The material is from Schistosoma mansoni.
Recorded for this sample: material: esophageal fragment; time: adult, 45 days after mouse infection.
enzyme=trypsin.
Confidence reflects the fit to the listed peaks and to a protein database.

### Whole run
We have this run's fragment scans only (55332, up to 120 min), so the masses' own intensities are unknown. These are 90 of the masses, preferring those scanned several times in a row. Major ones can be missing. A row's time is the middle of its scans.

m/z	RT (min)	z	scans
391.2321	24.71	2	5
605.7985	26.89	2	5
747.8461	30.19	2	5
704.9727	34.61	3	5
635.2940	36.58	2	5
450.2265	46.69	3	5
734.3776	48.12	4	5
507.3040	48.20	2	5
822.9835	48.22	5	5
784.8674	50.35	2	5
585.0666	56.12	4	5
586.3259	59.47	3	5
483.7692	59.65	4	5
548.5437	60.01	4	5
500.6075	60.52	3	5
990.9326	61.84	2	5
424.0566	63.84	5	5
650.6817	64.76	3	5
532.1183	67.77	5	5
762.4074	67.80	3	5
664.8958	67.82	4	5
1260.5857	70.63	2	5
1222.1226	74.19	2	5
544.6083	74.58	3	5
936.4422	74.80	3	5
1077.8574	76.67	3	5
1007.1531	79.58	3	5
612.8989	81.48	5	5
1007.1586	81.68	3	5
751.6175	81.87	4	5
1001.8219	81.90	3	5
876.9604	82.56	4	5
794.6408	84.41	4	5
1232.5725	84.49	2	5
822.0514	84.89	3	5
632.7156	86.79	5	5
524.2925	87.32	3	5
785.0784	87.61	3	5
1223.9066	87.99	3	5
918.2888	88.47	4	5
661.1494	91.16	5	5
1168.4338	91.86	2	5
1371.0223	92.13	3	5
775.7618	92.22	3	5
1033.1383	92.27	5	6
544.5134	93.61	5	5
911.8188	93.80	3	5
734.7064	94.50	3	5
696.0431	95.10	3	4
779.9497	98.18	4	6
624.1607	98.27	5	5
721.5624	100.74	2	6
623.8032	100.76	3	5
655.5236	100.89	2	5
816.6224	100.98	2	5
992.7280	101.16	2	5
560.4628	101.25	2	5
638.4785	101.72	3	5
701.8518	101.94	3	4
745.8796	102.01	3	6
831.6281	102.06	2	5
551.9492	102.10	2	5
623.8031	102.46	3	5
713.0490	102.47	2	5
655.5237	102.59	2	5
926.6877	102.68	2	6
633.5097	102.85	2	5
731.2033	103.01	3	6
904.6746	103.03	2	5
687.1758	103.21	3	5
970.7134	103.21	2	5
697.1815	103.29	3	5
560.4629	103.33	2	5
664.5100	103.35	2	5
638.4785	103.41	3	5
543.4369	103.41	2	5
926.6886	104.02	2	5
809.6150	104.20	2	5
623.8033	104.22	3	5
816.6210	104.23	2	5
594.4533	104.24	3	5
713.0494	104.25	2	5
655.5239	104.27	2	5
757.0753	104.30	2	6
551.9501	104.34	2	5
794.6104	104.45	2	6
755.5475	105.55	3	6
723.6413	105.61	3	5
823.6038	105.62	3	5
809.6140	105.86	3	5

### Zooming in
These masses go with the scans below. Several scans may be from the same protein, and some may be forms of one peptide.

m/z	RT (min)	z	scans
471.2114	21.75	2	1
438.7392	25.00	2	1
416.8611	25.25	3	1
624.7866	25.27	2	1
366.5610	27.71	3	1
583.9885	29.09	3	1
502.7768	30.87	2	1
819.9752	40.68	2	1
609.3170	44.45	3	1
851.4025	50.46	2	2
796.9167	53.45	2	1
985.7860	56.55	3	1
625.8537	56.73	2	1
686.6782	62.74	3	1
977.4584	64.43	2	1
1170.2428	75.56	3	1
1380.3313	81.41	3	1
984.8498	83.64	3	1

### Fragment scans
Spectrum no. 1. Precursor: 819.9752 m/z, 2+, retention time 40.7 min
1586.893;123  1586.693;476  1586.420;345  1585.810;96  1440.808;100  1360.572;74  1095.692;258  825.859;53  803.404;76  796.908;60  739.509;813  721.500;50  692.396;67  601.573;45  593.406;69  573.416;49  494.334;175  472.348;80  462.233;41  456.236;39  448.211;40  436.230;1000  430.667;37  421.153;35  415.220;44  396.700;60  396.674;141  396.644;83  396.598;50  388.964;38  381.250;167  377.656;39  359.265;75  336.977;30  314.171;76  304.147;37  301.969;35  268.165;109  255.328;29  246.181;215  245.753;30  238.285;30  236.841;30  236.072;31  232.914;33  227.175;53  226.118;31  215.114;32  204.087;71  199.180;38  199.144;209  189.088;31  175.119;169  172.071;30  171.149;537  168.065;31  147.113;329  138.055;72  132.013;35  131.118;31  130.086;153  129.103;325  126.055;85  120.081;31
Matched peaks: y7 (739.51), a2 (171.15), y1 (147.11), y1-H2O (129.10), y10 (1095.69), y2 (246.18), b2 (199.14), internal PGLLL (494.33), internal PGLL (381.25), y1-NH3 (130.09), internal PGL (268.17), y13 (1440.81), y4 (472.35), b3 (314.17), y3 (359.27), internal PGLLLV (593.41), b4 (415.22)
Best candidate: VVDTENNKPGLLLVK (prob. 99%)

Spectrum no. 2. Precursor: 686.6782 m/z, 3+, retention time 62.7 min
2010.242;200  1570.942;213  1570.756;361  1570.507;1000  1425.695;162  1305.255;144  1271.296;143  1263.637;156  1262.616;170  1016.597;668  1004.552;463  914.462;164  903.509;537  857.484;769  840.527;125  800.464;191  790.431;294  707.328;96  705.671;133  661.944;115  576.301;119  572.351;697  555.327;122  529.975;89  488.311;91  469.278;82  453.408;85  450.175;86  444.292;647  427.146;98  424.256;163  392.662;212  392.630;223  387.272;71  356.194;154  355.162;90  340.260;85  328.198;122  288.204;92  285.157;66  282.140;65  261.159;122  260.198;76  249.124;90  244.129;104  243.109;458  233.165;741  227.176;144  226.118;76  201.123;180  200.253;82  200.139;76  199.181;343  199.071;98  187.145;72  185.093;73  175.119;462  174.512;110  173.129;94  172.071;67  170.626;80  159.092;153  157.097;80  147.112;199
Matched peaks: y8 (857.48), a2 (233.17), y5 (572.35), y4 (444.29), y9 (1004.55), y1 (175.12), y7 (800.46), y12 (1425.70), b2 (261.16), y5-NH3 (555.33), y2 (288.20), y3 (387.27), internal QGV (285.16)
Best candidate: IFEDKYEEFGDIQGVLR (prob. 99%)

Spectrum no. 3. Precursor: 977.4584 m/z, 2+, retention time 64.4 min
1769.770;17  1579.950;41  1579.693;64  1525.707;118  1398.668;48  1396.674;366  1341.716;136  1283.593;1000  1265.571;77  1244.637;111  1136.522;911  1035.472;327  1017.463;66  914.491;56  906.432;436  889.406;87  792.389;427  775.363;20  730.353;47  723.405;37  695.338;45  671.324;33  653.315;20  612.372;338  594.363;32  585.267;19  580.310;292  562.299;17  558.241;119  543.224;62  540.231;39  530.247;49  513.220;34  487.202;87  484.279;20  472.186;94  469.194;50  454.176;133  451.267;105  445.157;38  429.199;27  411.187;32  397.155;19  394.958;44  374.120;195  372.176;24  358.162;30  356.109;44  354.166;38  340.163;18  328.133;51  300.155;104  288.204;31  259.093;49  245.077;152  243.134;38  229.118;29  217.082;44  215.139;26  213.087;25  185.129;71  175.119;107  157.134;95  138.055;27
Matched peaks: y10 (1283.59), y9 (1136.52), y7 (906.43), y6 (792.39), y11 (1396.67), y8 (1035.47), y4 (580.31), internal DEE (374.12), internal DE (245.08), b5 (558.24), y12 (1525.71), y1 (175.12), y3 (451.27), b3 (300.16), a2 (157.13), y7-NH3 (889.41), internal LDEE (487.20), y10-H2O (1265.57), b2 (185.13), y8-H2O (1017.46), internal EE (259.09), a5 (530.25), y5 (695.34), internal DEE-H2O (356.11), internal DE-CO (217.08), b5-H2O (540.23), internal EEL-H2O (354.17), internal EL (243.13), b6 (671.32), b4-H2O (411.19), y2 (288.20), internal LDE (358.16), internal LD (229.12), b4 (429.20), internal EL-CO (215.14), internal PD (213.09), internal EEL (372.18), y6-NH3 (775.36), b6-H2O (653.32), y4-H2O (562.30)
Best candidate: ALDEELFTENPDEYIR (prob. 99%)

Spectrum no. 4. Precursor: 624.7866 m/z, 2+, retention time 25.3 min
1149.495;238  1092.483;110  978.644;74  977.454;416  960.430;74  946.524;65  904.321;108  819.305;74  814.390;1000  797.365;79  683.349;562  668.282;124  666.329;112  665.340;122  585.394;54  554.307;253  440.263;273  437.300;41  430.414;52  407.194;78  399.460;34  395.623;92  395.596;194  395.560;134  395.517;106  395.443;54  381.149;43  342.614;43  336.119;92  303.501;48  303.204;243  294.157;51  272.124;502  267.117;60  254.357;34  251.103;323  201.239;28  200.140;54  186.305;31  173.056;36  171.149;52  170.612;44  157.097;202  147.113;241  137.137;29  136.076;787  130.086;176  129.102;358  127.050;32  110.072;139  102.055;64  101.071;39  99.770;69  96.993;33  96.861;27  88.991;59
Matched peaks: y7 (814.39), imm. Y (136.08), y6 (683.35), b3 (272.12), y8 (977.45), a2 (129.10), y4 (440.26), y5 (554.31), y3 (303.20), y1 (147.11), y10 (1149.50), b2 (157.10), y1-NH3 (130.09), imm. H (110.07), y6-H2O (665.34), y6-NH3 (666.33), y9 (1092.48), internal GDY (336.12), y7-NH3 (797.37), y8-NH3 (960.43), imm. E (102.06), internal HGV (294.16), internal GD (173.06)
Best candidate: VGDYMENHGVK (prob. 99%)

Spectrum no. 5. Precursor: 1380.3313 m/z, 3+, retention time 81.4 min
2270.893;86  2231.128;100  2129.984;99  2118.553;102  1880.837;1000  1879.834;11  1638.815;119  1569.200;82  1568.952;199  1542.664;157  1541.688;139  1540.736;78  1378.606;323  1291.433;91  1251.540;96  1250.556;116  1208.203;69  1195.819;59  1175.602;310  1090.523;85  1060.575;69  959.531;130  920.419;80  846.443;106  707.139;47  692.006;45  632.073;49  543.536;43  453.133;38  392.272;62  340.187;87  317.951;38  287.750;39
Matched peaks: y17 (1880.84), y13 (1378.61), b11 (1175.60), y14 (1541.69), b9 (959.53), b15 (1638.82), y11 (1250.56), b8 (846.44), internal PLE (340.19), y10 (1090.52), y8 (920.42), b10 (1060.58)
Best candidate: RLFAGATELTDYSNVATTVFTPLEYGAC[Carbamidomethyl]GLSEEDAIEK (prob. 90%)

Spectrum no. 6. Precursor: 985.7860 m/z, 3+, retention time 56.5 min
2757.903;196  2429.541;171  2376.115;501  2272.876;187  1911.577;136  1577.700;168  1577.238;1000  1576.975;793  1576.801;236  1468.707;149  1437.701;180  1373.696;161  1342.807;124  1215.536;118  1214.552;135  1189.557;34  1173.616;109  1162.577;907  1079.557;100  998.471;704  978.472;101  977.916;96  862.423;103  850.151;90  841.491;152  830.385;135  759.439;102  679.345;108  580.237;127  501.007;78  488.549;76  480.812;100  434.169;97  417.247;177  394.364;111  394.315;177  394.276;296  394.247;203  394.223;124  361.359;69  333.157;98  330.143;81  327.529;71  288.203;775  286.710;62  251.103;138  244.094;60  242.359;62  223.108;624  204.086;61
Matched peaks: y10 (1162.58), a2 (223.11), y20 (2376.12), y3 (417.25), b2 (251.10), b5 (580.24), y5 (679.35), b4-H2O (434.17), internal SNQ (330.14)
Best candidate: SYSNQPTNEEWSVRDPSAVEFDLER (prob. 90%)

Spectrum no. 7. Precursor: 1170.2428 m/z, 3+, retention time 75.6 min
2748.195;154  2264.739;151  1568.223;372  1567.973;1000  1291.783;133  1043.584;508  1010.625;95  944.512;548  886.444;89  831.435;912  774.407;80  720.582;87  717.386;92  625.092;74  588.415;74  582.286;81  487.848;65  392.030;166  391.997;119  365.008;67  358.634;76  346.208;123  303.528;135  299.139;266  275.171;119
Matched peaks: y11 (831.44), y12 (944.51), y13 (1043.58), a2 (299.14), y4 (346.21), y3 (275.17), y9 (717.39), y10 (774.41)
Best candidate: YYSNDELAGIVNESKYDYDLIVIGGGSGGLAAGK (prob. 60%)

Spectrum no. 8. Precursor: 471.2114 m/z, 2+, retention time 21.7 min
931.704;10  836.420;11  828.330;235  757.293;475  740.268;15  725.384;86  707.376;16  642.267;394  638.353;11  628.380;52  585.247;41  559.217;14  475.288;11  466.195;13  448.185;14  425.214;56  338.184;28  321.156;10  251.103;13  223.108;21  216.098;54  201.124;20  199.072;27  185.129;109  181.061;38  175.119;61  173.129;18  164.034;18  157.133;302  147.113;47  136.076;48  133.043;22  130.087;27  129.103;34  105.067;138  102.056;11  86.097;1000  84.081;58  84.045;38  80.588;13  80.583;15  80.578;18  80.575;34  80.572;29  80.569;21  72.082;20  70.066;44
Matched peaks: imm. L/I (86.10), y6 (757.29), y5 (642.27), a2 (157.13), y7 (828.33), b2 (185.13), y1 (175.12), y3 (425.21), imm. Y (136.08), y4 (585.25), y2 (338.18), imm. C(cam) (133.04), internal SY-CO (223.11), y6-NH3 (740.27), internal SY (251.10), y2-NH3 (321.16)
Best candidate: LADGC[Carbamidomethyl]SYR (prob. 99%)

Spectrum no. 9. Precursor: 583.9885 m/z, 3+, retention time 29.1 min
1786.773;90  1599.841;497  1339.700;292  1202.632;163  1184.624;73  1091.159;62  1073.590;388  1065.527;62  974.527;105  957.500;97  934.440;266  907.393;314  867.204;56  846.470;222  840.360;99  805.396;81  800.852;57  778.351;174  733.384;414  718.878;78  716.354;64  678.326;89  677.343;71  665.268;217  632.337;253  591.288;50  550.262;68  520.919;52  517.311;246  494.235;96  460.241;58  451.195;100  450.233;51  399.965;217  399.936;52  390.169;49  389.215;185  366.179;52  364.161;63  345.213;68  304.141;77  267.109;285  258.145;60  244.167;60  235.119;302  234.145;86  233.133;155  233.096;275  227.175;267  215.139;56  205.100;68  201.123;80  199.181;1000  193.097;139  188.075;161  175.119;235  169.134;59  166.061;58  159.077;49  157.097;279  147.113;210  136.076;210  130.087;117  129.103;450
Matched peaks: a2 (199.18), y1-H2O (129.10), y6 (733.38), y9 (1073.59), internal PH (235.12), y11 (1339.70), internal HE (267.11), b2 (227.18), y5 (632.34), y4 (517.31), y7 (846.47), y1 (147.11), y3 (389.22), y10 (1202.63), y1-NH3 (130.09), y8 (974.53), internal SPHE (451.20), y8-NH3 (957.50), internal HEVQ (494.24), internal IS (201.12), y12 2+ (718.88), y10-H2O (1184.62), y6-NH3 (716.35), internal PHE (364.16), y2-NH3 (258.15), internal IT (215.14), internal HEV (366.18), internal PHEVQ (591.29)
Best candidate: LISPHEVQITDKNQK (prob. 99%)

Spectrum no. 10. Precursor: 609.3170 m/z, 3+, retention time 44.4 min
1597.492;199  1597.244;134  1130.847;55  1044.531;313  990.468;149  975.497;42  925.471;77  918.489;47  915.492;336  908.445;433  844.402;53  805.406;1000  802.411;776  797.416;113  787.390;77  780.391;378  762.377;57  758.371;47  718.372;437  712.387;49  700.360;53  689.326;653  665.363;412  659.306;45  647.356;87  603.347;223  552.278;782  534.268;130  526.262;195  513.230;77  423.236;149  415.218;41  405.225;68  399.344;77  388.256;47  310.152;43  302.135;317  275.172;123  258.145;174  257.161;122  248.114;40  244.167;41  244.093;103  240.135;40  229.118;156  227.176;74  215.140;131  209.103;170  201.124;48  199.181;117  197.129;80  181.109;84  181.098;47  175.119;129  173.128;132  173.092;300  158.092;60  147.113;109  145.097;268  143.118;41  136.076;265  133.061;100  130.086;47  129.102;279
Matched peaks: y8 (805.41), b5 (552.28), y7 (718.37), b8 (908.45), b6 (665.36), b7 (780.39), internal AT (173.09), y1-H2O (129.10), internal AT-CO (145.10), y6 (603.35), y2-NH3 (258.15), b2 (209.10), internal LD (229.12), b4 (423.24), internal LS-CO (173.13), internal TI (215.14), b5-H2O (534.27), y2 (275.17), y2-H2O (257.16), y1 (147.11), internal DQ (244.09), b6-H2O (647.36), a2 (181.11), internal TI-H2O (197.13), y8-H2O (787.39), b4-H2O (405.23), b7-H2O (762.38), y7-H2O (700.36), internal LS (201.12), y9 (918.49), y1-NH3 (130.09), y3 (388.26), b3 (310.15), internal ATIE (415.22)
Best candidate: HATIELDQLSN[Deamidated]GSAIQK (prob. 99%)

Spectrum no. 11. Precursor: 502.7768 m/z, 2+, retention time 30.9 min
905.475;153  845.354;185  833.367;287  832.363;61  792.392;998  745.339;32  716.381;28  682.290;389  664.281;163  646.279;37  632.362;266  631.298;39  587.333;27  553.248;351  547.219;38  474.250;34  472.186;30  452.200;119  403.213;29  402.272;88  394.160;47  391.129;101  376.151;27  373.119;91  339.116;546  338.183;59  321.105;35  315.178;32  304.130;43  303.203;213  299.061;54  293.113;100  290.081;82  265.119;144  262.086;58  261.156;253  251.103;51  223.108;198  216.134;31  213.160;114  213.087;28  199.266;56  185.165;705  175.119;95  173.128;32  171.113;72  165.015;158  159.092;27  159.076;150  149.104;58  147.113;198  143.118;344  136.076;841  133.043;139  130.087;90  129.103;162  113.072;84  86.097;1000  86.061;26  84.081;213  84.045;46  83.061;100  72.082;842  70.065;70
Matched peaks: imm. L/I (86.10), y7 (792.39), imm. V (72.08), a2 (185.17), y6 (632.36), imm. K-NH3 (84.08), y3 (303.20), y1 (147.11), y1-H2O (129.10), y8 (905.48), imm. C(cam) (133.04), b2 (213.16), internal C[Carbamidomethyl]ET (391.13), internal C[Carbamidomethyl]ET-H2O (373.12), y1-NH3 (130.09), y4 (402.27), internal C[Carbamidomethyl]E (290.08), internal C[Carbamidomethyl]E-CO (262.09), imm. E-H2O (84.05)
Best candidate: VLC[Carbamidomethyl]ETVGVK (prob. 99%)

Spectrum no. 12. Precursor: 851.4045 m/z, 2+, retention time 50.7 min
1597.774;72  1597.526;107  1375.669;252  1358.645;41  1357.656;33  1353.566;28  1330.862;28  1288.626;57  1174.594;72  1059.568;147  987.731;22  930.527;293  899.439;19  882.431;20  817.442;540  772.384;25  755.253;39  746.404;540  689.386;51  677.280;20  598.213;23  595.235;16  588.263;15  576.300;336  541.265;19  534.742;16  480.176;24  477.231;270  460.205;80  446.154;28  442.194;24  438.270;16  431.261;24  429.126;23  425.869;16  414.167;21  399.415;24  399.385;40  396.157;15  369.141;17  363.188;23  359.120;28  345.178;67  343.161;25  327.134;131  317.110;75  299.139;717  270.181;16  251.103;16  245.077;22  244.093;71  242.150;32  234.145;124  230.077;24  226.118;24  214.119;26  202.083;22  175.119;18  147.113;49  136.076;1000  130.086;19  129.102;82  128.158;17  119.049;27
Matched peaks: imm. Y (136.08), a2 (299.14), y7 (746.40), y8 (817.44), y5 (576.30), y9 (930.53), y4 (477.23), y13 (1375.67), y10 (1059.57), b2 (327.13), y2 (234.15), y1-H2O (129.10), y4-NH3 (460.21), internal SND (317.11), y11 (1174.59), internal NE (244.09), y3-H2O (345.18), y6 (689.39), y1 (147.11), y13-NH3 (1358.65), b6-NH3 (755.25), y13-H2O (1357.66), internal LAG (242.15), internal SNDE (446.15), internal NDE (359.12), internal VN (214.12), internal VNE (343.16), internal ND (230.08), internal YSND (480.18), y3 (363.19), internal SN (202.08), internal DE (245.08), b3 (414.17), y1-NH3 (130.09), internal YS (251.10), internal GIV (270.18), b3-H2O (396.16)
Best candidate: YYSNDELAGIVNESK (prob. 99%)

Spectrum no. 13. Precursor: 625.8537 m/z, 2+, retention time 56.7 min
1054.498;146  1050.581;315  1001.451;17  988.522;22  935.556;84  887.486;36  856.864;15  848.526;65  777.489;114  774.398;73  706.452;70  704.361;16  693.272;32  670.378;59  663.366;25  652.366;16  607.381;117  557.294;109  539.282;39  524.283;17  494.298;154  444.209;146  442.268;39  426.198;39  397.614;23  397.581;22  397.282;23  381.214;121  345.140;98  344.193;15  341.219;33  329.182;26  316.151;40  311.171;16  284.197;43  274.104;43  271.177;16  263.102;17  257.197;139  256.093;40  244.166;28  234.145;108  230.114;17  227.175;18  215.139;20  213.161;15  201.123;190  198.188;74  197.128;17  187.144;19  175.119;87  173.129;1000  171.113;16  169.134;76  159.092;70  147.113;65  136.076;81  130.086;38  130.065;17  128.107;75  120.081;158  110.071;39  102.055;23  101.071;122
Matched peaks: a2 (173.13), y10 (1050.58), b2 (201.12), imm. F (120.08), y4 (494.30), y3 (381.21), y5 (607.38), y7 (777.49), y2 (234.15), internal DSAA (345.14), y9 (935.56), y6 (706.45), y8 (848.53), y1 (147.11), internal DSA (274.10), internal AVI (284.20), b3 (316.15), internal DSA-H2O (256.09), y1-NH3 (130.09), internal SAAV (329.18), internal AVIL (397.28), internal IL (227.18), internal SAA (230.11), internal AV (171.11), internal VI (213.16)
Best candidate: TVDSAAVILFSK (prob. 99%)

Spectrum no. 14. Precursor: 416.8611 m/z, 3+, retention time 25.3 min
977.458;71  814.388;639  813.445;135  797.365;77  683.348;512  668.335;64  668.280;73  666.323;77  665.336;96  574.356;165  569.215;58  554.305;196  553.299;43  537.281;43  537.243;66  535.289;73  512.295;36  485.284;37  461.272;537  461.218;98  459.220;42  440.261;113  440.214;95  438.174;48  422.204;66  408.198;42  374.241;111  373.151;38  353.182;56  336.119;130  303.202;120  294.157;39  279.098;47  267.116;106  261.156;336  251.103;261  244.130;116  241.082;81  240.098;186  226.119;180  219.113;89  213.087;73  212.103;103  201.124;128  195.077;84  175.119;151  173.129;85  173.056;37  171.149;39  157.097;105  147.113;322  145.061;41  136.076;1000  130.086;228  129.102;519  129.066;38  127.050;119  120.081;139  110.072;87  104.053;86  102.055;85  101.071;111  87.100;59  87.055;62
Same neutral mass as scan 4, in a different charge state and at about the same time. Shared peaks include that scan's b2, y1, y3, y4, y5, y6, y7 and y8.
Matched peaks: imm. Y (136.08), y7 (814.39), a2 (129.10), y6 (683.35), y1 (147.11), internal DY-CO (251.10), y1-NH3 (130.09), y5 (554.31), internal GDY (336.12), y3 (303.20), a3 (244.13), y4 (440.26), b2 (157.10), y6-H2O (665.34), imm. H (110.07), imm. M (104.05), imm. E (102.06), y7-NH3 (797.37), y6-NH3 (666.32), y8 (977.46), imm. N (87.06), internal ENHG (438.17), internal DY (279.10), y5-NH3 (537.28), internal NHGV (408.20), internal GD-CO (145.06), internal HGV (294.16), internal GD (173.06)
Best candidate: VGDYMENHGVK (prob. 99%)

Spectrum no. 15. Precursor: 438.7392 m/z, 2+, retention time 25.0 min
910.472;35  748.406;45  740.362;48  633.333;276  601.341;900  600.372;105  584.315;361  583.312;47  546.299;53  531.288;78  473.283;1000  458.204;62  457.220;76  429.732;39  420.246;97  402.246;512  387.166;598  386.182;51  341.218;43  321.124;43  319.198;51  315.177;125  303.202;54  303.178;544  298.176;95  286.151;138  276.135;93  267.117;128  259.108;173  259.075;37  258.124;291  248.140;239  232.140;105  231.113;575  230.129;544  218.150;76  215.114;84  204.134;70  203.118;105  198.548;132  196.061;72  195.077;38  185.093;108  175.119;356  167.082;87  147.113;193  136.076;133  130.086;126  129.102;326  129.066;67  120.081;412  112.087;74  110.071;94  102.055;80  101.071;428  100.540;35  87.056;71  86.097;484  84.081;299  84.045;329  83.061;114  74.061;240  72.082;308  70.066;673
Matched peaks: y5 (473.28), y6 (601.34), b3-NH3 (387.17), y3 (303.18), y4 (402.25), a1 (101.07), imm. F (120.08), y6-NH3 (584.32), y1 (175.12), imm. Q-NH3 (84.05), imm. V (72.08), b2-H2O (258.12), a2 (248.14), b2-NH3 (259.11), y3-NH3 (286.15), y2 (232.14), b2 (276.14), y2-NH3 (215.11), b4-H2O (457.22), imm. R-NH3 (112.09), internal AG (129.07), b4-NH3 (458.20), b3-H2O (386.18), y7 (748.41), prec-H2O 2+ (429.73)
Best candidate: QFQAVAGR (prob. 99%)

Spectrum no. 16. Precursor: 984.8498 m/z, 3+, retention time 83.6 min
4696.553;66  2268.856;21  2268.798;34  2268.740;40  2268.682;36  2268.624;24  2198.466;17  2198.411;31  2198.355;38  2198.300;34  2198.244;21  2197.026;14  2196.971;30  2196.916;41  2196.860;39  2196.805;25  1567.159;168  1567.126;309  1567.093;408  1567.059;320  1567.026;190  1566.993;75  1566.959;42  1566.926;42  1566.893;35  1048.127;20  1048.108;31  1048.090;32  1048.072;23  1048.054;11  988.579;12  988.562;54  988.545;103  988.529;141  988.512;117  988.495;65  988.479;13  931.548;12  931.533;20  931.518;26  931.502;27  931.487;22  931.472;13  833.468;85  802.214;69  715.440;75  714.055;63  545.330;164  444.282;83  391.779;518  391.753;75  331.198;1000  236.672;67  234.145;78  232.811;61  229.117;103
Matched peaks: y3 (331.20), y5 (545.33), y10 (988.53), b7 (833.47), y4 (444.28), y2 (234.15), y7 (715.44), y9 (931.50), b9-NH3 (988.48)
Best candidate: VHNQIQLGDEVTAFVEAIGTDGITLPSK (prob. 90%)

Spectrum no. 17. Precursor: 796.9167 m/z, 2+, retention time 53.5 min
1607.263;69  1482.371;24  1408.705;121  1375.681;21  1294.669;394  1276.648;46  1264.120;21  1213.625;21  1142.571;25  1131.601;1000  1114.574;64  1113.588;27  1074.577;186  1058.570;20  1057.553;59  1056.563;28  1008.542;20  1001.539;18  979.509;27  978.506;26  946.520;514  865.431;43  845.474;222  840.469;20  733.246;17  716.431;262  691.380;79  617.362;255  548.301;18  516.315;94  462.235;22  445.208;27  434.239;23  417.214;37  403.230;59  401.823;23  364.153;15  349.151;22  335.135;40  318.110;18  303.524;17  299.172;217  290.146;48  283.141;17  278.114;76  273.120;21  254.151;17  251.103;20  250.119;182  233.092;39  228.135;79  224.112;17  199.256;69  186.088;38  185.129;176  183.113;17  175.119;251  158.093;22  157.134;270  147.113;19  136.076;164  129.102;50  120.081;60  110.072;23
Matched peaks: y10 (1131.60), y8 (946.52), y11 (1294.67), a2 (157.13), y6 (716.43), y5 (617.36), y1 (175.12), y7 (845.47), b3 (299.17), y9 (1074.58), internal NY-CO (250.12), b2 (185.13), imm. Y (136.08), y12 (1408.71), y4 (516.32), internal LN (228.14), internal NY (278.11), y10-NH3 (1114.57), y3 (403.23), y9-NH3 (1057.55), y2 (290.15), y11-H2O (1276.65), internal NYG (335.14), internal GQ (186.09), y9-H2O (1056.56), b4-NH3 (445.21), y10-H2O (1113.59), a4 (434.24), b4 (462.24), y1-NH3 (158.09), internal YGQ (349.15), y2-NH3 (273.12)
Best candidate: ALNYGQTEVTLLDR (prob. 99%)

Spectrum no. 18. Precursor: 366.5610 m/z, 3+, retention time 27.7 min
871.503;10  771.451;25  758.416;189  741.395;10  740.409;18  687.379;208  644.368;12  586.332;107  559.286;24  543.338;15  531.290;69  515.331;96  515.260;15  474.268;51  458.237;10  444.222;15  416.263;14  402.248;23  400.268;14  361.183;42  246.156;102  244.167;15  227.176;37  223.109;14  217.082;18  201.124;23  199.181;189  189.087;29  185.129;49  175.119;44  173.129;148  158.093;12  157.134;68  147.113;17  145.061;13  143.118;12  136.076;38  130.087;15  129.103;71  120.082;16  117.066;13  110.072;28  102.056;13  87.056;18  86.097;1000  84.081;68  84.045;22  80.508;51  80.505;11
Matched peaks: imm. L/I (86.10), y6 (687.38), y7 (758.42), a2 (199.18), y5 (586.33), y1-H2O (129.10), internal LA-CO (157.13), imm. K-NH3 (84.08), internal LA (185.13), b2 (227.18), imm. E-H2O (84.05), y7-H2O (740.41), y1 (147.11), internal TGER (444.22), y1-NH3 (130.09), y2 (244.17), y3 (400.27), imm. E (102.06), y8 (871.50), y7-NH3 (741.40)
Best candidate: IILATGERPK (prob. 99%)

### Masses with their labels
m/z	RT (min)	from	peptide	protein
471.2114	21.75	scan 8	LADGC[Carbamidomethyl]SYR	Putative 40s ribosomal protein S27 (G4VN01)
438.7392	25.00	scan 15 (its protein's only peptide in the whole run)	QFQAVAGR	Putative synaptobrevin (G4V9V4) (rests on one peptide)
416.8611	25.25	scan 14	VGDYMENHGVK	thioredoxin-disulfide reductase (NADPH) (A0A3Q0KFL1)
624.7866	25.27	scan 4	VGDYMENHGVK	thioredoxin-disulfide reductase (NADPH) (A0A3Q0KFL1)
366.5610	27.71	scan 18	IILATGERPK	thioredoxin-disulfide reductase (NADPH) (A0A3Q0KFL1)
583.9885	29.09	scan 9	LISPHEVQITDKNQK	thioredoxin-disulfide reductase (NADPH) (A0A3Q0KFL1)
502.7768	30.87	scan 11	VLC[Carbamidomethyl]ETVGVK	thioredoxin-disulfide reductase (NADPH) (A0A3Q0KFL1)
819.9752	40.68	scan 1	VVDTENNKPGLLLVK	thioredoxin-disulfide reductase (NADPH) (A0A3Q0KFL1)
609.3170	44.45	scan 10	HATIELDQLSN[Deamidated]GSAIQK	thioredoxin-disulfide reductase (NADPH) (A0A3Q0KFL1)
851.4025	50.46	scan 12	YYSNDELAGIVNESK	thioredoxin-disulfide reductase (NADPH) (A0A3Q0KFL1)
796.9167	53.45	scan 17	ALNYGQTEVTLLDR	Nuclear pore membrane glycoprotein gp210-related (A0A3Q0KNR4)
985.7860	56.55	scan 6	SYSNQPTNEEWSVRDPSAVEFDLER	Nuclear pore membrane glycoprotein gp210-related (A0A3Q0KNR4)
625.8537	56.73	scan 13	TVDSAAVILFSK	thioredoxin-disulfide reductase (NADPH) (A0A3Q0KFL1)
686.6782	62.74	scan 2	IFEDKYEEFGDIQGVLR	Nuclear pore membrane glycoprotein gp210-related (A0A3Q0KNR4)
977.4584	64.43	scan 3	ALDEELFTENPDEYIR	Exportin-2 (A0A3Q0KLC3)
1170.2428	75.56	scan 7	YYSNDELAGIVNESKYDYDLIVIGGGSGGLAAGK (uncertain)	thioredoxin-disulfide reductase (NADPH) (A0A3Q0KFL1), if the peptide is right
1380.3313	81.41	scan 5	RLFAGATELTDYSNVATTVFTPLEYGAC[Carbamidomethyl]GLSEEDAIEK	thioredoxin-disulfide reductase (NADPH) (A0A3Q0KFL1)
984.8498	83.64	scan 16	VHNQIQLGDEVTAFVEAIGTDGITLPSK	Nuclear pore membrane glycoprotein gp210-related (A0A3Q0KNR4)

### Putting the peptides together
- Scans 1, 4, 5, 9, 10, 11, 12, 13, 14 and 18: 9 peptides of thioredoxin-disulfide reductase (NADPH) (A0A3Q0KFL1). These scans cover residues 48-59, 79-95, 125-139, 264-278, 287-296, 366-376, 391-405, 434-442 and 489-526 of its 630 residues. Scan 7 may belong here too.
- Scans 2, 6, 16 and 17: 4 peptides of Nuclear pore membrane glycoprotein gp210-related (A0A3Q0KNR4). These scans cover residues 125-141, 265-278, 595-619 and 1147-1174 of its 2492 residues.